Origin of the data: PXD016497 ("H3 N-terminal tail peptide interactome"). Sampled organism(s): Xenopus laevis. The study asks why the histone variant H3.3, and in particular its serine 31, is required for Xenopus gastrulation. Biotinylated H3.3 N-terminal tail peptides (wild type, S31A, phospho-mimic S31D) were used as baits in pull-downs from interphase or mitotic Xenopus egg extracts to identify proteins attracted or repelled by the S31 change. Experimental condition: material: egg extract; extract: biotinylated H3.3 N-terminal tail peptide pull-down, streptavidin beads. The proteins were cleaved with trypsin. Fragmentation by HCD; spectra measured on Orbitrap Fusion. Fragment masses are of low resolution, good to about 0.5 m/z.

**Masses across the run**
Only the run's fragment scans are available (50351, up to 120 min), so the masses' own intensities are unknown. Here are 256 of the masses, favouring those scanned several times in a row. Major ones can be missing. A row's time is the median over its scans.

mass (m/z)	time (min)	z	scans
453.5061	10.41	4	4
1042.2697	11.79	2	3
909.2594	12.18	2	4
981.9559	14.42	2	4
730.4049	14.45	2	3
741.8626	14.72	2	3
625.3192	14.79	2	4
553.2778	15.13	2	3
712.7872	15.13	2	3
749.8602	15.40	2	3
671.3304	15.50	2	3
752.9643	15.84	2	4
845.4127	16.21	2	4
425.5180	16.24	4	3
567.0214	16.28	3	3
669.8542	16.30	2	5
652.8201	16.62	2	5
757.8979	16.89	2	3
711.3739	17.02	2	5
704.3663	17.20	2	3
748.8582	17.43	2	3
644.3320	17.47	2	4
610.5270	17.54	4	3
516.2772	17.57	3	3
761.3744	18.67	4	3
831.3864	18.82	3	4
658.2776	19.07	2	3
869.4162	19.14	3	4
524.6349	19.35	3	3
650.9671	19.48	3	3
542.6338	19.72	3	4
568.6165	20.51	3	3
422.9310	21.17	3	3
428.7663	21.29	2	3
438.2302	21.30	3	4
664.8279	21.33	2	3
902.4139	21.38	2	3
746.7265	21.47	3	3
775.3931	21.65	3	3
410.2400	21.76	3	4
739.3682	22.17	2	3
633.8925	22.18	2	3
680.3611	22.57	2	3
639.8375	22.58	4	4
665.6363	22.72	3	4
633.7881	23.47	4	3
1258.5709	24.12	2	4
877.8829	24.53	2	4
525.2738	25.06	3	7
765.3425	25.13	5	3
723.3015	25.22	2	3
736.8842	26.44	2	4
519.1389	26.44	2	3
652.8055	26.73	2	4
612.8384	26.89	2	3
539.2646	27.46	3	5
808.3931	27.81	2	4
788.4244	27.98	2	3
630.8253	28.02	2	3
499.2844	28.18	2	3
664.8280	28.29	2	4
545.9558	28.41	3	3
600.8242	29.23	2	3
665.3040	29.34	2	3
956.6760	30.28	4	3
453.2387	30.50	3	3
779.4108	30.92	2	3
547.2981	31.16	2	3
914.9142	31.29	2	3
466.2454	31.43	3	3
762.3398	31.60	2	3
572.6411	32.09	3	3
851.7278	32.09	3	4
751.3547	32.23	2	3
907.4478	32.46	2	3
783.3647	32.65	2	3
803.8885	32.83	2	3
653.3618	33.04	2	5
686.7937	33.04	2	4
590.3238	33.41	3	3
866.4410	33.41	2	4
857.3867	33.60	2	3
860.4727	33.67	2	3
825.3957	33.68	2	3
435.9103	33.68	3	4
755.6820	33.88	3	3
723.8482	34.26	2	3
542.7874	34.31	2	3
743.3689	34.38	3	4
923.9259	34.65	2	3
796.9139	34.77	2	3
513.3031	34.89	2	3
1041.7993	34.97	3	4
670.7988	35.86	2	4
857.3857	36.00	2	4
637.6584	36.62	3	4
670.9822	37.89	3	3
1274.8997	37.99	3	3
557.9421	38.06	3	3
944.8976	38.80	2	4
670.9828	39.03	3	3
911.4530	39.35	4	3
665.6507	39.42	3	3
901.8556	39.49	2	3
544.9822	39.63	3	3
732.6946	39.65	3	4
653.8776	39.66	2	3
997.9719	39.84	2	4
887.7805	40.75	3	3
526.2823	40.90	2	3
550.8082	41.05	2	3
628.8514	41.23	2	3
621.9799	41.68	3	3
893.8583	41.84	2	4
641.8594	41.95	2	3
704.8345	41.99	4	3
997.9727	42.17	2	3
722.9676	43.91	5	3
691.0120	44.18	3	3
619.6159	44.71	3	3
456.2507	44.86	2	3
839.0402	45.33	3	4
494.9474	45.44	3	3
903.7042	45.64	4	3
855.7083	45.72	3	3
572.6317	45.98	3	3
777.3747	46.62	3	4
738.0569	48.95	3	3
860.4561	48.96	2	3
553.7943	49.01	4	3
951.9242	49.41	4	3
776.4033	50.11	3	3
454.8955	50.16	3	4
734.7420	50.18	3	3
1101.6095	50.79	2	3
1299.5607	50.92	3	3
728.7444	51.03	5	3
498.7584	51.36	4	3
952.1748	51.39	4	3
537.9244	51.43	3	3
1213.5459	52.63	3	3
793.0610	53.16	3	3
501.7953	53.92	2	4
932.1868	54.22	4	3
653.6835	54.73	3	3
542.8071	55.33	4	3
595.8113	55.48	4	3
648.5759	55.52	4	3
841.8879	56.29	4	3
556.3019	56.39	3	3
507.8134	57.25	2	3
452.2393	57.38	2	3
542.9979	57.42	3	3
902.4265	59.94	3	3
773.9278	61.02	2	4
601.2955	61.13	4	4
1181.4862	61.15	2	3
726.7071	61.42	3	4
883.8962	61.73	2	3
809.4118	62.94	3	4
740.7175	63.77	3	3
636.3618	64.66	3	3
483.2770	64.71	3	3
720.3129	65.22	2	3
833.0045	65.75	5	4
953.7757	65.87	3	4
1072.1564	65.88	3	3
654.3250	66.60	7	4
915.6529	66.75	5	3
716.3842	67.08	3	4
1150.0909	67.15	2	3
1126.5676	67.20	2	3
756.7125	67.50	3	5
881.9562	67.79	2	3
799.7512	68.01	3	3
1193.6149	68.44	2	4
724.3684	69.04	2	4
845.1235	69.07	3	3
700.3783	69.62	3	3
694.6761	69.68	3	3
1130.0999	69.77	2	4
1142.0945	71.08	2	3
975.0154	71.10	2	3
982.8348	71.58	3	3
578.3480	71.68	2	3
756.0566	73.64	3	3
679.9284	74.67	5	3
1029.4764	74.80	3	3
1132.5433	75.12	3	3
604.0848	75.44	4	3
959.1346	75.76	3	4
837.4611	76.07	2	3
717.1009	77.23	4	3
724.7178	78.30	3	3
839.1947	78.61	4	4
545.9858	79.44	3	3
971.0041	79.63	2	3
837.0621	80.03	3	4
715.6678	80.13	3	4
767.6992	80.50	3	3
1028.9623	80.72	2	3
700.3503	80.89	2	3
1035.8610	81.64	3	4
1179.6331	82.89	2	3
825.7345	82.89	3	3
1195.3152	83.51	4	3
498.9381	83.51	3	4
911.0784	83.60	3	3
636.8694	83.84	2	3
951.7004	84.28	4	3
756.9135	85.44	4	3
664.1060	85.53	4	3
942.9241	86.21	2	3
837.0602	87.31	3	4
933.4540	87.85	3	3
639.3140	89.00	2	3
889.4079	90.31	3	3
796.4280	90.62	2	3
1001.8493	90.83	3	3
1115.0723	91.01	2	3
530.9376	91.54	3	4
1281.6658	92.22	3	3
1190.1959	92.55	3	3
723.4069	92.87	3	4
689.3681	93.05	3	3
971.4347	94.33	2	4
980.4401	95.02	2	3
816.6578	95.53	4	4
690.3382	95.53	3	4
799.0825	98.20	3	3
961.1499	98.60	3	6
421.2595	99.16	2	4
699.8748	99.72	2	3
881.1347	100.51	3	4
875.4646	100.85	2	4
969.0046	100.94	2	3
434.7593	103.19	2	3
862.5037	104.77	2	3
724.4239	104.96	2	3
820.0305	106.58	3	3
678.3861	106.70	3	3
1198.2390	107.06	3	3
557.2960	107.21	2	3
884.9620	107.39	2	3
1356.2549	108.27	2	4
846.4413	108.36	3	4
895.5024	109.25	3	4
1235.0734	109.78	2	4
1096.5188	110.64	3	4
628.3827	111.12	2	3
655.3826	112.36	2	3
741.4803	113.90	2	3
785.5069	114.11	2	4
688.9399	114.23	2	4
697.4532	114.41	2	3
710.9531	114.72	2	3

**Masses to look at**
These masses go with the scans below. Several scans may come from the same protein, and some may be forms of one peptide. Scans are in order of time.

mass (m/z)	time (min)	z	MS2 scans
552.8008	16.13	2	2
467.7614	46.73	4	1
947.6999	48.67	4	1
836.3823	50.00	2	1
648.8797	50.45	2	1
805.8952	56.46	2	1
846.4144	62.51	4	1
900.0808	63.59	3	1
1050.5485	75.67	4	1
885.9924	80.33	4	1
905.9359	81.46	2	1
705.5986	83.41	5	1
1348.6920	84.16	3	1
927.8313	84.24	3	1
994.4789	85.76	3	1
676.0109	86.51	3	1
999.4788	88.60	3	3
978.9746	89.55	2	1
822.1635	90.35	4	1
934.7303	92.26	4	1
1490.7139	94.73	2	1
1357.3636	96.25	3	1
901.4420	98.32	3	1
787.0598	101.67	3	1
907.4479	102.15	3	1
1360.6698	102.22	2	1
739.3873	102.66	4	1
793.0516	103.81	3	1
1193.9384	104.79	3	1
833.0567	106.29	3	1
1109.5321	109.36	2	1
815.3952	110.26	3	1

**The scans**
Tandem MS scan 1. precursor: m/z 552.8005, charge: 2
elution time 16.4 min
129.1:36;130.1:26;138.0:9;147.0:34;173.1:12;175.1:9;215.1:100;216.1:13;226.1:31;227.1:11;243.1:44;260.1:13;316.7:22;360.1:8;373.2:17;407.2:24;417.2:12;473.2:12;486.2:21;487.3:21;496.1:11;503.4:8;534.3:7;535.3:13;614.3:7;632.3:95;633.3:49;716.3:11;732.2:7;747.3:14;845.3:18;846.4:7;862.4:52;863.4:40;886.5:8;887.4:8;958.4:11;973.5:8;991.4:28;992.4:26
Fragment ions:
147.0	y1
260.1	y2
407.2	y3
535.3	y4
632.3	y5
316.7	y5++
747.3	y6
862.4	y7
991.4	y8
496.1	y8++
243.1	b2
473.2	b4
845.3	b7
958.4	b8
129.1	y1-H2O
614.3	y5-H2O
973.5	y8-H2O
215.1	a2
633.3	y5 13C
846.4	b7 13C
Match: LEDDPKFLK, probability 99%

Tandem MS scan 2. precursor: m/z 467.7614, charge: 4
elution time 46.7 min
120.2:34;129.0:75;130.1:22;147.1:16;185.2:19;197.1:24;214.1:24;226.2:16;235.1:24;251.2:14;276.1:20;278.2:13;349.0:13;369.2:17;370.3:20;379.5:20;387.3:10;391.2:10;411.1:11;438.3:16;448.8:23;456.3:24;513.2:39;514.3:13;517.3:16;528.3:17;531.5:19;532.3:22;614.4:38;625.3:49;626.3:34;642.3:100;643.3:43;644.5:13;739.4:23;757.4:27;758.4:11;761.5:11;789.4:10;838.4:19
Fragment ions:
147.1	y1
278.2	y2
391.2	y3
528.3	y4
625.3	y5
739.4	y6
370.3	y6++
838.4	y7
369.2	b3
185.2	b3++
456.3	b4
513.2	b5
642.3	b6
789.4	b7
438.3	b4-H2O
129.0	a1 or y1-H2O
120.2	immonium F
514.3	b5 13C
643.3	b6 13C
Match: RVLSGEFQIVNPHLMK, probability 99%

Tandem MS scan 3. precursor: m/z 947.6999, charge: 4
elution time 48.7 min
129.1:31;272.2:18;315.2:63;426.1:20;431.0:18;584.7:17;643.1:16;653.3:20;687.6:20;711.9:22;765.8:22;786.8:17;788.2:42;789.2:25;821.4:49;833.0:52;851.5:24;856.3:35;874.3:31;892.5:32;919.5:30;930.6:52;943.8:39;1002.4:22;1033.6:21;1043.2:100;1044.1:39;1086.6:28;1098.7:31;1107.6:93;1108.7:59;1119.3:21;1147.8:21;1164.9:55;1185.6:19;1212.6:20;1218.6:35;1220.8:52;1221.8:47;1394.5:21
Fragment ions:
315.2	y3
653.3	y6
821.4	y8
711.9	y13++
1043.2	y19++
1107.6	y20++
874.3	b9
1002.4	b10
788.2	b15++
1033.6	y10-NH3
856.3	b9-H2O
129.1	b2++ or y1-H2O
426.1	b4-NH3 or y4-NH3
1212.6	y22-NH3++ or y22-H2O++
1220.8	y34+++ or y22++
Match: KQGEESGSAQDTENLEGETVEFQEDKTPAPLQPAK, probability 90%

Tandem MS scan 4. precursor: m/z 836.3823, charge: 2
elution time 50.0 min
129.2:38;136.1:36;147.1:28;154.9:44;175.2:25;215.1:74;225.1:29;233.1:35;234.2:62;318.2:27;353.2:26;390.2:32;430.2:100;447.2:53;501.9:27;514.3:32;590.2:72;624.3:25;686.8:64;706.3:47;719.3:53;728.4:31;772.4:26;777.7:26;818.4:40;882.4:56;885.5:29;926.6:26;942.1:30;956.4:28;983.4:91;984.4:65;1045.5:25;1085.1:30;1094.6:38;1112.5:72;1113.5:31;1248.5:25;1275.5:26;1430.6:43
Fragment ions:
147.1	y1
234.2	y2
430.2	y4
590.2	y6
719.3	y7
882.4	y8
983.4	y9
1112.5	y10
1275.5	y11
686.8	y12++
129.2	y1-H2O
225.1	b2-H2O
215.1	a2
136.1	immonium Y
984.4	y9 13C
1113.5	y10 13C
Match: ELGPYETYEGCPVSK, probability 99%

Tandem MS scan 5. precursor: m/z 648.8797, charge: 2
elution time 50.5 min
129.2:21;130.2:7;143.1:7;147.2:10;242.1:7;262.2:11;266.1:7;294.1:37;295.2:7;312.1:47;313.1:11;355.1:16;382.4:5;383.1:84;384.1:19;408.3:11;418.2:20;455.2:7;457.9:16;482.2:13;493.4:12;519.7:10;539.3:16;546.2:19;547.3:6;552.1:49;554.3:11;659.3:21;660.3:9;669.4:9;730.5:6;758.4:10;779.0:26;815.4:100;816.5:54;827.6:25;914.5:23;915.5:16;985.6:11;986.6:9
Fragment ions:
147.2	y1
262.2	y2
418.2	y4
546.2	y5
659.3	y6
758.4	y7
815.4	y8
408.3	y8++
914.5	y9
457.9	y9++
985.6	y10
493.4	y10++
312.1	b3
383.1	b4
482.2	b5
539.3	b6
294.1	b3-H2O
355.1	a4
384.1	b4 13C
547.3	y5 13C
660.3	y6 13C
816.5	y8 13C
915.5	y9 13C
Match: (-17.03)-QTVAVGVIKGVDK, probability 99%

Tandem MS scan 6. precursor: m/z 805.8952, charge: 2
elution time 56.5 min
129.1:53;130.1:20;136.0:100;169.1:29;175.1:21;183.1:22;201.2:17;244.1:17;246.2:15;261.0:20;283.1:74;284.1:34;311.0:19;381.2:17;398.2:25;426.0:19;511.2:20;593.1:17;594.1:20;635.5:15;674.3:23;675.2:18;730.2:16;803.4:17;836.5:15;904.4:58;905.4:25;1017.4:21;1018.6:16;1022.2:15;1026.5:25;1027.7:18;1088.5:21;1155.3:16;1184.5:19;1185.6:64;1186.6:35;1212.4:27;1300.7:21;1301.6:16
Fragment ions:
261.0	y2
511.2	y4
674.3	y5
803.4	y6
904.4	y7
1017.4	y8
1088.5	y9
1185.6	y10
1300.7	y11
311.0	b2
426.0	b3
594.1	b5
129.1	y1-H2O
244.1	y2-NH3
283.1	a2
398.2	y3 or a3
905.4	y7 13C
1018.6	y8 13C
1186.6	y10 13C
1301.6	y11 13C
Match: YFDPAITEYLHNK, probability 99%

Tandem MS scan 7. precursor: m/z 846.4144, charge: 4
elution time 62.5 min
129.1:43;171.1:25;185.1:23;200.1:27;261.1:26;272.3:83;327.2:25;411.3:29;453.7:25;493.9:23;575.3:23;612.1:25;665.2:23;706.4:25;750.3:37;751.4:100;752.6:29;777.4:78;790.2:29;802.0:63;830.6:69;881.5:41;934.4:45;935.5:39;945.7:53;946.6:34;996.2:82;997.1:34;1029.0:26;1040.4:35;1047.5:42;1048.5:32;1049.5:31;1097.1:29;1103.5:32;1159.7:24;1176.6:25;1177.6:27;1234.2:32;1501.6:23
Fragment ions:
261.1	y4++
706.4	y6
1501.6	y12
751.4	y12++
802.0	y13++
830.6	y14++
945.7	y16++
996.2	y17++
1103.5	y19++
200.1	b2
750.3	b6
411.3	b7++
934.4	b8
1047.5	b9
1176.6	b10
129.1	y1-H2O
1048.5	b9 13C
Match: AQQVWHAIIESQTETGTPYMLYKDACNRK selected as M+1, probability 99%

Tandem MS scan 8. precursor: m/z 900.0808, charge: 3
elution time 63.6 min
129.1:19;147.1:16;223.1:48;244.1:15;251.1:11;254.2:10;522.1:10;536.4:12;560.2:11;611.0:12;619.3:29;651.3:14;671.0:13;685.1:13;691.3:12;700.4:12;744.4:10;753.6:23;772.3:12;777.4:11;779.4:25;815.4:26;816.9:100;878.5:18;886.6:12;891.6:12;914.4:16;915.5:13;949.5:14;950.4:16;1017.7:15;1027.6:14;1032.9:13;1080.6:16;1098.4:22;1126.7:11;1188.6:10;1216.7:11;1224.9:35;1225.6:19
Fragment ions:
147.1	y1
536.4	y4
651.3	y5
779.4	y6
878.5	y7
949.5	y8
1080.6	y9
1032.9	y17++
1098.4	y18++
1224.9	y21++
816.9	y21+++
251.1	b2
772.3	b7
744.4	b13++
129.1	y1-H2O
223.1	a2
671.0	y11++ or b12-H2O++
Match: SYPGVMHNTNQEEMMAVKDFLEK, probability 99%

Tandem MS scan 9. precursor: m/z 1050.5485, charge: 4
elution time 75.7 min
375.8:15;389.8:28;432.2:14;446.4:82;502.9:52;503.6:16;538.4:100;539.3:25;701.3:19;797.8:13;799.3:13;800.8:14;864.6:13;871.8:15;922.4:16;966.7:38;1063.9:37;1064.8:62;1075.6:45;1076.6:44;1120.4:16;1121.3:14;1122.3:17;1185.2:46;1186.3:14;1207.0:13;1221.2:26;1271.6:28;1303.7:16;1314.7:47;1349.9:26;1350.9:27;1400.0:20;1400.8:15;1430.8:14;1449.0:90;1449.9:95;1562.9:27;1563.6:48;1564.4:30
Fragment ions:
432.2	y3
800.8	y13++
922.4	y15++
1120.4	y19++
1349.9	y24++
1449.0	y26++
1562.9	y28++
389.8	b7++
446.4	b8++
502.9	b9++
1075.6	b10
538.4	b10++
1303.7	b12
701.3	b13++
1122.3	b22++
1063.9	b30+++ or y18++
Match: HGIRNSLLLAPMPTASTAQILGNNESIEPYTSNIYTRR, probability 90%

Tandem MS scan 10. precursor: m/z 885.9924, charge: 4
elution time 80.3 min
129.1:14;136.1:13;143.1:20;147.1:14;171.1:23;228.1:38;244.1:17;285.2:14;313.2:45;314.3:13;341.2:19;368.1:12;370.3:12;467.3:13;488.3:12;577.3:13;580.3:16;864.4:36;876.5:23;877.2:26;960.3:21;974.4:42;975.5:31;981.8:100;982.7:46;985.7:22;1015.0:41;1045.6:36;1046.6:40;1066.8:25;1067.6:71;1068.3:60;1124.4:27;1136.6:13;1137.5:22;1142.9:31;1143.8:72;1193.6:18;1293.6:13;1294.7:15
Fragment ions:
147.1	y1
577.3	y5
974.4	y9
1045.6	y10
1293.6	y12
981.8	y28+++
1015.0	y29+++
1067.6	y31+++
1142.9	y34+++
171.1	b2
228.1	b3
341.2	b4
1124.4	b23++
129.1	y1-H2O
580.3	b7-H2O
143.1	a2
313.2	a4
370.3	a5
975.5	y9 13C
Match: IGGIGTVPVGRVETGVLKPGM(+15.99)IVTFAPSNVTTEVK selected as M+1, probability 55% / IGGIGTVPVGRVETGVLKPGM(+15.99)IVTFAPSN(+0.98)VTTEVK, probability 30%
Either deamidation, or the instrument picked a heavier isotope.

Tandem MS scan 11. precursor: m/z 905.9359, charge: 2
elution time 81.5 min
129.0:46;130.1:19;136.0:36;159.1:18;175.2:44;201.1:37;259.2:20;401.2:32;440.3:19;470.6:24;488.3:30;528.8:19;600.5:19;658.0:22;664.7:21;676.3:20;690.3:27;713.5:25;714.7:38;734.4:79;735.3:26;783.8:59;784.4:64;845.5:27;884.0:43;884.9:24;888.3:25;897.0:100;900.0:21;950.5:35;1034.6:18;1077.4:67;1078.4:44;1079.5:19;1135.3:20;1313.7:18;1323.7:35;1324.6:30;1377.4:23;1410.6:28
Fragment ions:
175.2	y1
734.4	y6
950.5	y8
1323.7	y11
1410.6	y12
783.8	y13++
130.1	b1
401.2	b3
488.3	b4
1077.4	b9
259.2	y2-NH3
897.0	precursor-H2O++
735.3	y6 13C
1078.4	b9 13C
1324.6	y11 13C
Match: (+42.01)-SDRSPFETDMLTLTR, probability 99%

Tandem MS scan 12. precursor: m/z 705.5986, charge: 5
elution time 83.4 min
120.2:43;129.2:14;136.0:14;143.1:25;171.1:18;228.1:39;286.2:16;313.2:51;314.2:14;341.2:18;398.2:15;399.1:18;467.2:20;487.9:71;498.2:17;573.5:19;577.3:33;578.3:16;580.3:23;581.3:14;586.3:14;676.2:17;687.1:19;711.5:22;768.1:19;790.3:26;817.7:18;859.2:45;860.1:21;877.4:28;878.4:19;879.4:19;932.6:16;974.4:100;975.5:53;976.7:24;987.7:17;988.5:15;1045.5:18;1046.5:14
Fragment ions:
577.3	y5
676.2	y6
790.3	y7
877.4	y8
974.4	y9
487.9	y9++
1045.5	y10
171.1	b2
228.1	b3
341.2	b4
398.2	b5
129.2	y1-H2O
580.3	b7-H2O
143.1	a2
313.2	a4
711.5	b22+++ or y20+++
120.2	immonium F
578.3	y5 13C
878.4	y8 13C
975.5	y9 13C
1046.5	y10 13C
Match: IGGIGTVPVGRVETGVLKPGMIVTFAPSNVTTEVK, probability 90%

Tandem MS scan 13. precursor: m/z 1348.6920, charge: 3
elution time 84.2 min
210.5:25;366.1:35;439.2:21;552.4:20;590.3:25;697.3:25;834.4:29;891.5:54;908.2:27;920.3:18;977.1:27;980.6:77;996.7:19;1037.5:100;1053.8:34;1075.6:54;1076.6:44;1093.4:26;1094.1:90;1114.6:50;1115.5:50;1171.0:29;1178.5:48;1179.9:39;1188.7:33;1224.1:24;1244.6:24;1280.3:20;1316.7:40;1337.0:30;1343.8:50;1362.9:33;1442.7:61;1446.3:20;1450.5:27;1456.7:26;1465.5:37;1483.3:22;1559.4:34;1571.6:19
Fragment ions:
439.2	y3
552.4	y4
1244.6	y10
891.5	b8
1075.6	b10
980.6	b19++
1037.5	b20++
1094.1	b21++
1465.5	b28++
977.1	b28+++
1456.7	b28-H2O++ or b28-NH3++
1076.6	b10 13C
Match: HGIRNSLLLAPMPTASTAQILGNNESIEPYTSN(+0.98)IYTR, probability 35% / HGIRNSLLLAPMPTASTAQILGNNESIEPYTSNIYTR selected as M+1, probability 25% / HGIRNSLLLAPMPTASTAQ(+0.98)ILGNNESIEPYTSNIYTR, probability 10% / HGIRNSLLLAPMPTASTAQILGN(+0.98)NESIEPYTSNIYTR, probability 5%

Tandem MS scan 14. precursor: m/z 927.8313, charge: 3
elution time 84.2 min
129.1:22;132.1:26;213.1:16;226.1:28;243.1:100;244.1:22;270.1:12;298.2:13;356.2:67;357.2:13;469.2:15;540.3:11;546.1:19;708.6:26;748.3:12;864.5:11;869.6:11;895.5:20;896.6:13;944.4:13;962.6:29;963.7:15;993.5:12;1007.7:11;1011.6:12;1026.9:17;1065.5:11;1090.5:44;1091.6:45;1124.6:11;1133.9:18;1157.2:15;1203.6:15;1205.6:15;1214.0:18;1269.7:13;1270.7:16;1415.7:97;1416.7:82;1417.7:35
Fragment ions:
993.5	y8
1090.5	y9
1203.6	y10
1415.7	y12
708.6	y12++
1007.7	y18++
748.3	y20+++
1157.2	y21++
1214.0	y22++
1270.7	y23++
243.1	b2
356.2	b3
469.2	b4
540.3	b5
129.1	y1-H2O
226.1	b2-NH3
357.2	b3 13C
1416.7	y12 13C
Match: NQIIANNGSIQNVPDIPAELKELYK, probability 90%

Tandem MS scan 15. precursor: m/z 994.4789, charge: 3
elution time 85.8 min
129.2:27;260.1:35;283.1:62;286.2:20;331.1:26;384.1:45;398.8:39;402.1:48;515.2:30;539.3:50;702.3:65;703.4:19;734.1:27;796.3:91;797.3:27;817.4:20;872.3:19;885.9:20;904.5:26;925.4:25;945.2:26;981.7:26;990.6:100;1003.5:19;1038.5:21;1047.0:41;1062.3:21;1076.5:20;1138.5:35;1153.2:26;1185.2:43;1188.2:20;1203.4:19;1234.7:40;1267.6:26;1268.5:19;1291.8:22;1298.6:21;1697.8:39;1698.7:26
Fragment ions:
539.3	y5
702.3	y6
1047.0	y19++
260.1	b3
331.1	b4
402.1	b5
515.2	b6
1076.5	b21++
384.1	b5-H2O
872.3	b9-H2O
703.4	y6 13C
Match: SGDAAIVEM(+15.99)VPGKPMCVESFSQYPPLGR, probability 80% / SGDAAIVEMVPGKPM(+15.99)CVESFSQYPPLGR, probability 10%
Too few site-determining ions to place the modification firmly.

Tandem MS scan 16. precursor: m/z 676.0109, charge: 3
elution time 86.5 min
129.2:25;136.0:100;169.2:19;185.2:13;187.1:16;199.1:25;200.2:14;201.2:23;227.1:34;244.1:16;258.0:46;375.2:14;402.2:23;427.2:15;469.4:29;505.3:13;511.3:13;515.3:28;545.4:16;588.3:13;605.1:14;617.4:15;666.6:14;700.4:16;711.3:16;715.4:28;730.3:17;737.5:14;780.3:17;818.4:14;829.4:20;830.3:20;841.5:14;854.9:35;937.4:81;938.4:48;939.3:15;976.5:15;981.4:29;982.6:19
Fragment ions:
511.3	y4
711.3	y6
937.4	y8
227.1	b2
730.3	b6
545.4	b9++
244.1	y2-NH3
199.1	a2
469.4	y8++ or b4
136.0	immonium Y
938.4	y8 13C
Match: IIEINFYPVPEAEYSNK, probability 90%

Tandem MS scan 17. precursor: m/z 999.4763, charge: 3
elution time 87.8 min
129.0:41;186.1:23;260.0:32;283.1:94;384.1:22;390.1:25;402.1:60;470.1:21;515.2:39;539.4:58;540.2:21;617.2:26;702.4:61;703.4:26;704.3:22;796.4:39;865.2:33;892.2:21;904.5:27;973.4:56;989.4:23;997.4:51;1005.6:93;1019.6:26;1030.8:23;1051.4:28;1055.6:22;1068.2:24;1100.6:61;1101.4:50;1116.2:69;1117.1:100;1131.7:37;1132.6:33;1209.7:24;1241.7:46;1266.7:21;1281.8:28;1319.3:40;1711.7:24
Fragment ions:
539.4	y5
702.4	y6
904.5	y8
1051.4	y9
1281.8	y11
1711.7	y15
997.4	y18++
1241.7	y22++
260.0	b3
402.1	b5
515.2	b6
1100.6	b11
973.4	b19++
384.1	b5-H2O
540.2	y5 13C
703.4	y6 13C
1101.4	b11 13C
Match: SGDAAIVEM(+15.99)IPGKPMCVETFSDYPPLGR, probability 70% / SGDAAIVEMIPGKPM(+15.99)CVETFSDYPPLGR, probability 20%
Too few site-determining ions to place the modification firmly.

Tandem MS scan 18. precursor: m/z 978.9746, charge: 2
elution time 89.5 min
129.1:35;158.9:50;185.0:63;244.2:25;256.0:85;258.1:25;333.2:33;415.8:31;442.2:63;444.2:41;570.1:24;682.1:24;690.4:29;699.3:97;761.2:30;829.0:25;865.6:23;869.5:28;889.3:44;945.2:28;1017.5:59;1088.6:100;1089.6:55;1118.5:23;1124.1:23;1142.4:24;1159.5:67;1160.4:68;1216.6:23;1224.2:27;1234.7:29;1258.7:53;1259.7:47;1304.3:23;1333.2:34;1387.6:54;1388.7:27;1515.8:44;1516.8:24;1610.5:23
Fragment ions:
333.2	y3
690.4	y6
761.2	y7
889.3	y8
1017.5	y9
1088.6	y10
1159.5	y11
1258.7	y12
1387.6	y13
1515.8	y14
185.0	b2
256.0	b3
442.2	b4
570.1	b5
699.3	b6
869.5	b8
1142.4	y11-NH3
682.1	b6-NH3
158.9	immonium W
1089.6	y10 13C
1259.7	y12 13C
1388.7	y13 13C
1516.8	y14 13C
Match: (+42.01)-AAAWQEVAAQQAEEVSAR, probability 99%

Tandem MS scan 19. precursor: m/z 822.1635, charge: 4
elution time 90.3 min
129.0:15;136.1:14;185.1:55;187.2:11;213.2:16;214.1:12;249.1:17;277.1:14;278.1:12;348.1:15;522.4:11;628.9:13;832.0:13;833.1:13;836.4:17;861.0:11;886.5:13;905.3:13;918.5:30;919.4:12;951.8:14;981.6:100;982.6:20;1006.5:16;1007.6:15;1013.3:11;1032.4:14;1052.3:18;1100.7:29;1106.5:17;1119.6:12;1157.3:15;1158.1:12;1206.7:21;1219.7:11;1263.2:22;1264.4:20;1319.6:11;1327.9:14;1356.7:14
Fragment ions:
836.4	y6
1006.5	y8
861.0	y14++
1157.3	y19++
1206.7	y20++
1263.2	y21++
213.2	b2
905.3	b16++
129.0	y1-H2O
185.1	a2
Match: VLSGEFQIVNPHLMKDLTEQGLWNEEMK, probability 90%

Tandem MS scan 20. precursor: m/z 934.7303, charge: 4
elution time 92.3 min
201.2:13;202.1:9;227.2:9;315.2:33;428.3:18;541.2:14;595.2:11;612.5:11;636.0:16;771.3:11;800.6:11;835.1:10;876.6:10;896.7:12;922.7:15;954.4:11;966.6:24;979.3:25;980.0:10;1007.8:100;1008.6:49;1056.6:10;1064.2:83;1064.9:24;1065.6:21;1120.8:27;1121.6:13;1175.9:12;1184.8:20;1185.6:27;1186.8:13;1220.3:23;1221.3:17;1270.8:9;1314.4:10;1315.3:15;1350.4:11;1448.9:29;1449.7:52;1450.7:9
Compared with scan 9, the neutral mass is about 463.27 Da lighter. Recurring here: scan 9's y13++ and y19++. Moved by the same mass: that scan's b10 to 612.5 (b6 here).
Fragment ions:
595.2	y4
636.0	y10++
800.6	y13++
979.3	y16++
1007.8	y17++
1064.2	y18++
1120.8	y19++
1184.8	y20++
1220.3	y21++
1314.4	y23++
876.6	y23+++
315.2	b3
428.3	b4
541.2	b5
612.5	b6
1270.8	y10 or y22++
1448.9	y26++ or b28-H2O++
Match: NSLLLAPMPTASTAQILGNNESIEPYTSNIYTRR, probability 90%

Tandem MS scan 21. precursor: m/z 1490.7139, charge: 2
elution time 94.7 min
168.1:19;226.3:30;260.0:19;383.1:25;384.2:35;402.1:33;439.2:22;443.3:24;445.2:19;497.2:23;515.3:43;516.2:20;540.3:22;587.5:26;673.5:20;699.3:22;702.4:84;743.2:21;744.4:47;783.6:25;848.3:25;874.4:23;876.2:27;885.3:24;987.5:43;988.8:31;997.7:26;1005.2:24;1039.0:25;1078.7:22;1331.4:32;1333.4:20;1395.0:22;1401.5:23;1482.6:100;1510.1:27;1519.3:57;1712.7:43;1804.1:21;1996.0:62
Fragment ions:
702.4	y6
997.7	y18++
260.0	b3
402.1	b5
515.3	b6
743.2	b8
874.4	b9
987.5	b10
1039.0	b20++
988.8	y18-H2O++
384.2	b5-H2O
497.2	b6-H2O
1482.6	precursor-NH3++
516.2	b6 13C
Match: SGDAAIVEMIPGKPMCVETFSDYPPLGR, probability 90%

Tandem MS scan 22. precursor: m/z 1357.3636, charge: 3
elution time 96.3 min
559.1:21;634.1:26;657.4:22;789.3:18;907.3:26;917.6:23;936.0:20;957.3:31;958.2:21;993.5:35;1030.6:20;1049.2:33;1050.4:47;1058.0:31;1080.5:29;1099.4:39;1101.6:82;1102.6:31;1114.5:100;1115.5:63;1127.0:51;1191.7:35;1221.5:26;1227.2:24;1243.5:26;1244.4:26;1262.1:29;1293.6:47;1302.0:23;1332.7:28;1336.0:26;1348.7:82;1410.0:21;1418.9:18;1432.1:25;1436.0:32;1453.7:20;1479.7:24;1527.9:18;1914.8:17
Fragment ions:
1114.5	y9
1243.5	y10
1436.0	y26++
917.6	b8
1030.6	b9
1101.6	b10
1527.9	b14
993.5	b19++
1050.4	b20++
1227.2	y22-H2O++
1102.6	b10 13C
1115.5	y9 13C
Match: YGIRNSLLLAPMPTASTAQILGNNESIEPYTSNIYTR selected as M+1, probability 90%

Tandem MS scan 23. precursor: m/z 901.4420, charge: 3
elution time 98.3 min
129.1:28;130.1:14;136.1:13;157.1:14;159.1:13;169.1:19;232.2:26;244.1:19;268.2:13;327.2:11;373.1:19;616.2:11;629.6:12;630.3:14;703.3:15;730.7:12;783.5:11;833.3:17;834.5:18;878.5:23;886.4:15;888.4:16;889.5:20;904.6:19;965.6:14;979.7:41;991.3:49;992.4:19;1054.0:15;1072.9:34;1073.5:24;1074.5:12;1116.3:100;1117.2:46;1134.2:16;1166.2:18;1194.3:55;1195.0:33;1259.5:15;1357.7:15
Fragment ions:
232.2	y2
833.3	y7
904.6	y8
991.3	y9
629.6	y12++
703.3	y13++
979.7	y18++
1072.9	y19++
1116.3	y20++
1194.3	y22++
373.1	b3
157.1	y1-H2O
886.4	y16++ or y8-H2O
159.1	immonium W
992.4	y9 13C
Match: EWGVSWGERPIFPGISAWSNVDGR, probability 99%

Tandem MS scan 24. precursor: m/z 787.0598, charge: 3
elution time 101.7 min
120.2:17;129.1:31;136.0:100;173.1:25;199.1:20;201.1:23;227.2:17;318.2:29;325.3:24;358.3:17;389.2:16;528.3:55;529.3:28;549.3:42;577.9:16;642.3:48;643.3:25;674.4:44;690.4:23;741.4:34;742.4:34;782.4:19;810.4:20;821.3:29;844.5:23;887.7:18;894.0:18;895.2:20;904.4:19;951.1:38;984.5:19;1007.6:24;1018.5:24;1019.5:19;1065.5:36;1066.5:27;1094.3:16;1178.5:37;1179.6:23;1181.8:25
Fragment ions:
318.2	y3
528.3	y5
642.3	y6
741.4	y7
904.4	y8
1018.5	y9
389.2	b3
690.4	b6
821.3	b7
1065.5	b9
1178.5	b10
129.1	y1-H2O
120.2	immonium F
136.0	immonium Y
643.3	y6 13C
1019.5	y9 13C
1066.5	b9 13C
1179.6	b10 13C
Match: KIFSDVMEDLYNYVNPLNGK, probability 99%

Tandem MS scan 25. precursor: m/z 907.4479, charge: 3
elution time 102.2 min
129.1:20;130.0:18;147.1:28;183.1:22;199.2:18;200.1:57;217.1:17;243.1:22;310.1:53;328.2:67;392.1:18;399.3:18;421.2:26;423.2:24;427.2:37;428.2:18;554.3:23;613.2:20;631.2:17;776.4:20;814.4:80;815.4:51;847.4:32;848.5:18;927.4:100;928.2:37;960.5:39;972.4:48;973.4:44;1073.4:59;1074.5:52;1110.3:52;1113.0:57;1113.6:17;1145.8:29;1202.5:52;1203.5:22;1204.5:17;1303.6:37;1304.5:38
Fragment ions:
147.1	y1
310.1	y2
423.2	y3
554.3	y4
814.4	y6
972.4	y8
1073.4	y9
1202.5	y10
1303.6	y11
200.1	b2
328.2	b3
427.2	b4
613.2	b5
776.4	b6
847.4	b7
960.5	b8
129.1	y1-H2O
183.1	b2-NH3
815.4	y6 13C
848.5	b7 13C
1203.5	y10 13C
Match: AQQVWYAIIESQTETGTPYMLYK, probability 99%

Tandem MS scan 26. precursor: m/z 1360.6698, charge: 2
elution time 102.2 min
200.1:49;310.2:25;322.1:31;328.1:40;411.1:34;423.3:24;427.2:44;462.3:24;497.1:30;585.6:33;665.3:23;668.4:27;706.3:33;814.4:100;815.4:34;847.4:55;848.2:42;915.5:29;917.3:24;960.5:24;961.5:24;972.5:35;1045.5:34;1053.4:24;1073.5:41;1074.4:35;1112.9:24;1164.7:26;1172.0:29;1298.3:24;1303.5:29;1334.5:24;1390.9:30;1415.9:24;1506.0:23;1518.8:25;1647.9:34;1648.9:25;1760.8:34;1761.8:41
The same neutral mass as scan 25, at another charge and at about the same time. Shared peaks include that scan's b4, b7, b8, y3, y6, y8, y9 and y11.
Fragment ions:
423.3	y3
814.4	y6
915.5	y7
972.5	y8
1073.5	y9
1303.5	y11
1760.8	y15
200.1	b2
328.1	b3
427.2	b4
847.4	b7
960.5	b8
310.2	y2 or b3-H2O
1045.5	a9 or y18-H2O++
1518.8	b13 or y13
1647.9	y14 or b14
815.4	y6 13C
1074.4	y9 13C
1761.8	y15 13C
Match: AQQVWYAIIESQTETGTPYMLYK, probability 99%

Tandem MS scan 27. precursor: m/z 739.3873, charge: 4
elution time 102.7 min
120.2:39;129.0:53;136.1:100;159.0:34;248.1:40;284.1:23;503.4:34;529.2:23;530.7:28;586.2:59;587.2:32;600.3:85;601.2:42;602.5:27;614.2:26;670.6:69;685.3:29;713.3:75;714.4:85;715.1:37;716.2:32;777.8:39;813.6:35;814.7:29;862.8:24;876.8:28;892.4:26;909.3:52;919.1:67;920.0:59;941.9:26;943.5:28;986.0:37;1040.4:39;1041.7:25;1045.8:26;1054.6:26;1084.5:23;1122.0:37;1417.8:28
Fragment ions:
503.4	y4
892.4	y7
777.8	y12++
919.1	y14++
1040.4	y16++
1122.0	y17++
529.2	b5
600.3	b6
713.3	b7
909.3	b15++
685.3	a7
129.0	a1 or y1-H2O
120.2	immonium F
136.1	immonium Y
159.0	immonium W
601.2	b6 13C
Match: RPGAFAIYLEPWHYDVFEFLDLKK, probability 90%

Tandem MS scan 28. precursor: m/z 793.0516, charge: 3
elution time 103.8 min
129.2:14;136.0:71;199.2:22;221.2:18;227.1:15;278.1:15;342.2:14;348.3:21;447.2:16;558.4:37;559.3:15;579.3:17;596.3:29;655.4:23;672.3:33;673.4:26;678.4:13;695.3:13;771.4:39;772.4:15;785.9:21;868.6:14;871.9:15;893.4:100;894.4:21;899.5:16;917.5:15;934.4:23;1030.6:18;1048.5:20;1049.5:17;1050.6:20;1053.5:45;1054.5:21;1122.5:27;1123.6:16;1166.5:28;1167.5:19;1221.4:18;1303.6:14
Fragment ions:
348.3	y3
558.4	y5
672.3	y6
771.4	y7
934.4	y8
1048.5	y9
579.3	b5
678.4	b6
1053.5	b9
1166.5	b10
129.2	y1-H2O
917.5	y8-NH3
1030.6	y9-H2O
447.2	b4-NH3
136.0	immonium Y
559.3	y5 13C
772.4	y7 13C
1054.5	b9 13C
1167.5	b10 13C
Match: KTFSDVMEDLYNYVNPLNSK, probability 99%

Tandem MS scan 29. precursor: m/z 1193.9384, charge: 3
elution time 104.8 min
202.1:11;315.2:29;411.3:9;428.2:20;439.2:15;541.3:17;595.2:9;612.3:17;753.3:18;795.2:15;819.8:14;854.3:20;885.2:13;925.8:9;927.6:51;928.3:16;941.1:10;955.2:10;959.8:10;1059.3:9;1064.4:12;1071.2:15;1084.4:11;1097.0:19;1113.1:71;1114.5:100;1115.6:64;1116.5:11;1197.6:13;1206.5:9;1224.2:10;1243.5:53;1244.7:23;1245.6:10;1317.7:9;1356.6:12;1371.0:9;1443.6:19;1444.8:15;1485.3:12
Against scan 20, this peptide measures about 156.10 Da lighter. Recurring here: that scan's b3, b4, b5 and b6. Moved by the same mass: that scan's y4 to 439.2 (y3 here).
Fragment ions:
439.2	y3
753.3	y6
854.3	y7
1114.5	y9
1243.5	y10
1356.6	y11
1443.6	y12
1371.0	y25++
202.1	b2
315.2	b3
428.2	b4
541.3	b5
612.3	b6
411.3	b4-NH3
595.2	b6-NH3
1115.6	y9 13C
1244.7	y10 13C
1444.8	y12 13C
Match: NSLLLAPMPTASTAQILGNNESIEPYTSNIYTR, probability 90%

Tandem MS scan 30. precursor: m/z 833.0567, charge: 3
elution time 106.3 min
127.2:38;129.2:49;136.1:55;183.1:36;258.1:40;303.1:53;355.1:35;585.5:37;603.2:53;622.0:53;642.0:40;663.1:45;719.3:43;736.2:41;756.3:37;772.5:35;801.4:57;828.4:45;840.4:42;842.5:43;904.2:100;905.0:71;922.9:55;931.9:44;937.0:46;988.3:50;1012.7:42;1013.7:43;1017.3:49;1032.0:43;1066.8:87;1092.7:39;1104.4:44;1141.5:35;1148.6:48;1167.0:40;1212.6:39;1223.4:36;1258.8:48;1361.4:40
Fragment ions:
1012.7	y8
663.1	y11++
904.2	y16++
603.2	y16+++
303.1	y2 or b2
988.3	y18++ or b9
136.1	immonium Y
Match: (+42.01)-MEYGPAPEAANIAQAWLDSHQR, probability 90%

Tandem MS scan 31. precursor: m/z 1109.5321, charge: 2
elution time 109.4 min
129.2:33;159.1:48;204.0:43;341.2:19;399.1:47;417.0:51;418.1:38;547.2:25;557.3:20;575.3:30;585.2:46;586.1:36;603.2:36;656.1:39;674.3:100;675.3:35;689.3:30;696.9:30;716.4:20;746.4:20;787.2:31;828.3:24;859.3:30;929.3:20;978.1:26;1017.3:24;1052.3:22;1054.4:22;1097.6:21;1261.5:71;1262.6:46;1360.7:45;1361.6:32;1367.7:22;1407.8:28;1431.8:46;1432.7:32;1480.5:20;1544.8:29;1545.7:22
Fragment ions:
204.0	y2
547.2	y5
689.3	y7
1017.3	y10
1261.5	y12
1360.7	y13
1431.8	y14
716.4	y14++
1544.8	y15
417.0	b4
603.2	b5
674.3	b6
787.2	b7
129.2	y1-H2O
399.1	b4-H2O
585.2	b5-H2O
656.1	b6-H2O
1054.4	b10-H2O
575.3	a5
929.3	a9
159.1	immonium W
675.3	b6 13C
1262.6	y12 13C
1361.6	y13 13C
1432.7	y14 13C
1545.7	y15 13C
Match: (+42.01)-ATDSWALAVDEQEAAAETLGK, probability 99%

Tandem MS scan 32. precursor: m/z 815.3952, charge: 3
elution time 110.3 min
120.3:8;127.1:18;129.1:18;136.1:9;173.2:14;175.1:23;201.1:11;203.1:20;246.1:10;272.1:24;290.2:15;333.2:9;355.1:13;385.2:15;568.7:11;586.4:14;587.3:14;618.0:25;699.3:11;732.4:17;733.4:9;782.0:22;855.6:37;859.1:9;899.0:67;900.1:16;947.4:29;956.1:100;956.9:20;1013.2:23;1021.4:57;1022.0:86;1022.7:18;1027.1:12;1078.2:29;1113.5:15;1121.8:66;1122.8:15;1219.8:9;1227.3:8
Fragment ions:
175.1	y1
333.2	y3
568.7	y10++
618.0	y11++
732.4	y13++
782.0	y14++
855.6	y15++
899.0	y16++
956.1	y17++
1021.4	y18++
1078.2	y19++
1121.8	y20++
203.1	b2
290.2	b3
272.1	b3-H2O
385.2	b4-H2O
120.3	immonium F
Match: AMSIMNSFVNDVFERIAGEASR, probability 99%

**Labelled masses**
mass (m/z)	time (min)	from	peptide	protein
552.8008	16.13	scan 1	LEDDPKFLK	Elongation factor 1-alpha, oocyte form (P17508) (or a close relative)
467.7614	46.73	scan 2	RVLSGEFQIVNPHLMK	rrm1.S
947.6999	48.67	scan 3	KQGEESGSAQDTENLEGETVEFQEDKTPAPLQPAK	mtdh.L
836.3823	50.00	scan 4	ELGPYETYEGCPVSK	rrm1.S
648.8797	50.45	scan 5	(-17.03)-QTVAVGVIKGVDK	Elongation factor 1-alpha, oocyte form (P17508) (or a close relative)
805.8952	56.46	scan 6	YFDPAITEYLHNK	fbp2.L
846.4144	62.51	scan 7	AQQVWHAIIESQTETGTPYMLYKDACNRK selected as M+1	a variant or close relative of rrm1.S
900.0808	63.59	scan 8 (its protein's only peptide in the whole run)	SYPGVMHNTNQEEMMAVKDFLEK	lypla2.L (rests on one peptide)
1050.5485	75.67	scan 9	HGIRNSLLLAPMPTASTAQILGNNESIEPYTSNIYTRR	rrm1.S
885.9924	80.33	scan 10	IGGIGTVPVGRVETGVLKPGM(+15.99)IVTFAPSNVTTEVK selected as M+1 (uncertain)	Elongation factor 1-alpha, oocyte form (P17508) (or a close relative), if the peptide is right
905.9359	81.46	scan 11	(+42.01)-SDRSPFETDMLTLTR	fbp2.L
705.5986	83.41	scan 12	IGGIGTVPVGRVETGVLKPGMIVTFAPSNVTTEVK	Elongation factor 1-alpha, oocyte form (P17508) (or a close relative)
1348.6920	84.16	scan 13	HGIRNSLLLAPMPTASTAQILGNNESIEPYTSN(+0.98)IYTR (only a guess)	rrm1.S, if the peptide is right
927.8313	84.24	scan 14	NQIIANNGSIQNVPDIPAELKELYK	a variant or close relative of rrm1.S
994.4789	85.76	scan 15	SGDAAIVEM(+15.99)VPGKPMCVESFSQYPPLGR (site uncertain)	a variant or close relative of Elongation factor 1-alpha, oocyte form (P17508)
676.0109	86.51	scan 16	IIEINFYPVPEAEYSNK	rrm1.S
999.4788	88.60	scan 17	SGDAAIVEM(+15.99)IPGKPMCVETFSDYPPLGR (site uncertain)	Elongation factor 1-alpha, oocyte form (P17508)
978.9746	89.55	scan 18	(+42.01)-AAAWQEVAAQQAEEVSAR	mtdh.L
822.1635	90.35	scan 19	VLSGEFQIVNPHLMKDLTEQGLWNEEMK	a variant or close relative of rrm1.S
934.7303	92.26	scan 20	NSLLLAPMPTASTAQILGNNESIEPYTSNIYTRR	rrm1.S
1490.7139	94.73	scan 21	SGDAAIVEMIPGKPMCVETFSDYPPLGR	Elongation factor 1-alpha, oocyte form (P17508)
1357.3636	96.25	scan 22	YGIRNSLLLAPMPTASTAQILGNNESIEPYTSNIYTR selected as M+1	a variant or close relative of rrm1.S
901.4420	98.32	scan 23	EWGVSWGERPIFPGISAWSNVDGR	mtdh.L
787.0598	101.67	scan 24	KIFSDVMEDLYNYVNPLNGK	rrm1.S
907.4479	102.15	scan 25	AQQVWYAIIESQTETGTPYMLYK	rrm1.S
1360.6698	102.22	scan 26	AQQVWYAIIESQTETGTPYMLYK	rrm1.S
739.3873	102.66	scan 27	RPGAFAIYLEPWHYDVFEFLDLKK	rrm1.S
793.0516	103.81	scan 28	KTFSDVMEDLYNYVNPLNSK	a variant or close relative of rrm1.S
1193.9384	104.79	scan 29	NSLLLAPMPTASTAQILGNNESIEPYTSNIYTR	rrm1.S
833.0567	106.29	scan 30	(+42.01)-MEYGPAPEAANIAQAWLDSHQR	LOC414586 protein (Q6NTJ6)
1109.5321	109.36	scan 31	(+42.01)-ATDSWALAVDEQEAAAETLGK	ddx19b.L
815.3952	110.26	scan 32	AMSIMNSFVNDVFERIAGEASR	Histone H4 (A0A974CQL4)

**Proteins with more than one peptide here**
- Scans 1, 5, 12, 15, 17 and 21: 5 peptides of Elongation factor 1-alpha, oocyte form (P17508) or of its close relatives. Scan 10 may belong here too.
- Scans 2, 4, 7, 9, 14, 16, 19, 20, 22, 24, 25, 26, 27, 28 and 29: 14 peptides of Ribonucleoside-diphosphate reductase (rrm1.S, A0A8J1MGU0) or of its close relatives. Scan 13 may belong here too.
- Scans 3, 18 and 23: 3 peptides of Protein LYRIC isoform X1 (mtdh.L, A0A1L8FZL5). These scans cover residues 2-19, 294-317 and 474-508 of its 597 residues.
- Scans 6 and 11: 2 peptides of Fructose-1,6-bisphosphatase isozyme 2 (fbp2.L, Q66IR7). These scans cover residues 2-16 and 219-231 of its 339 residues.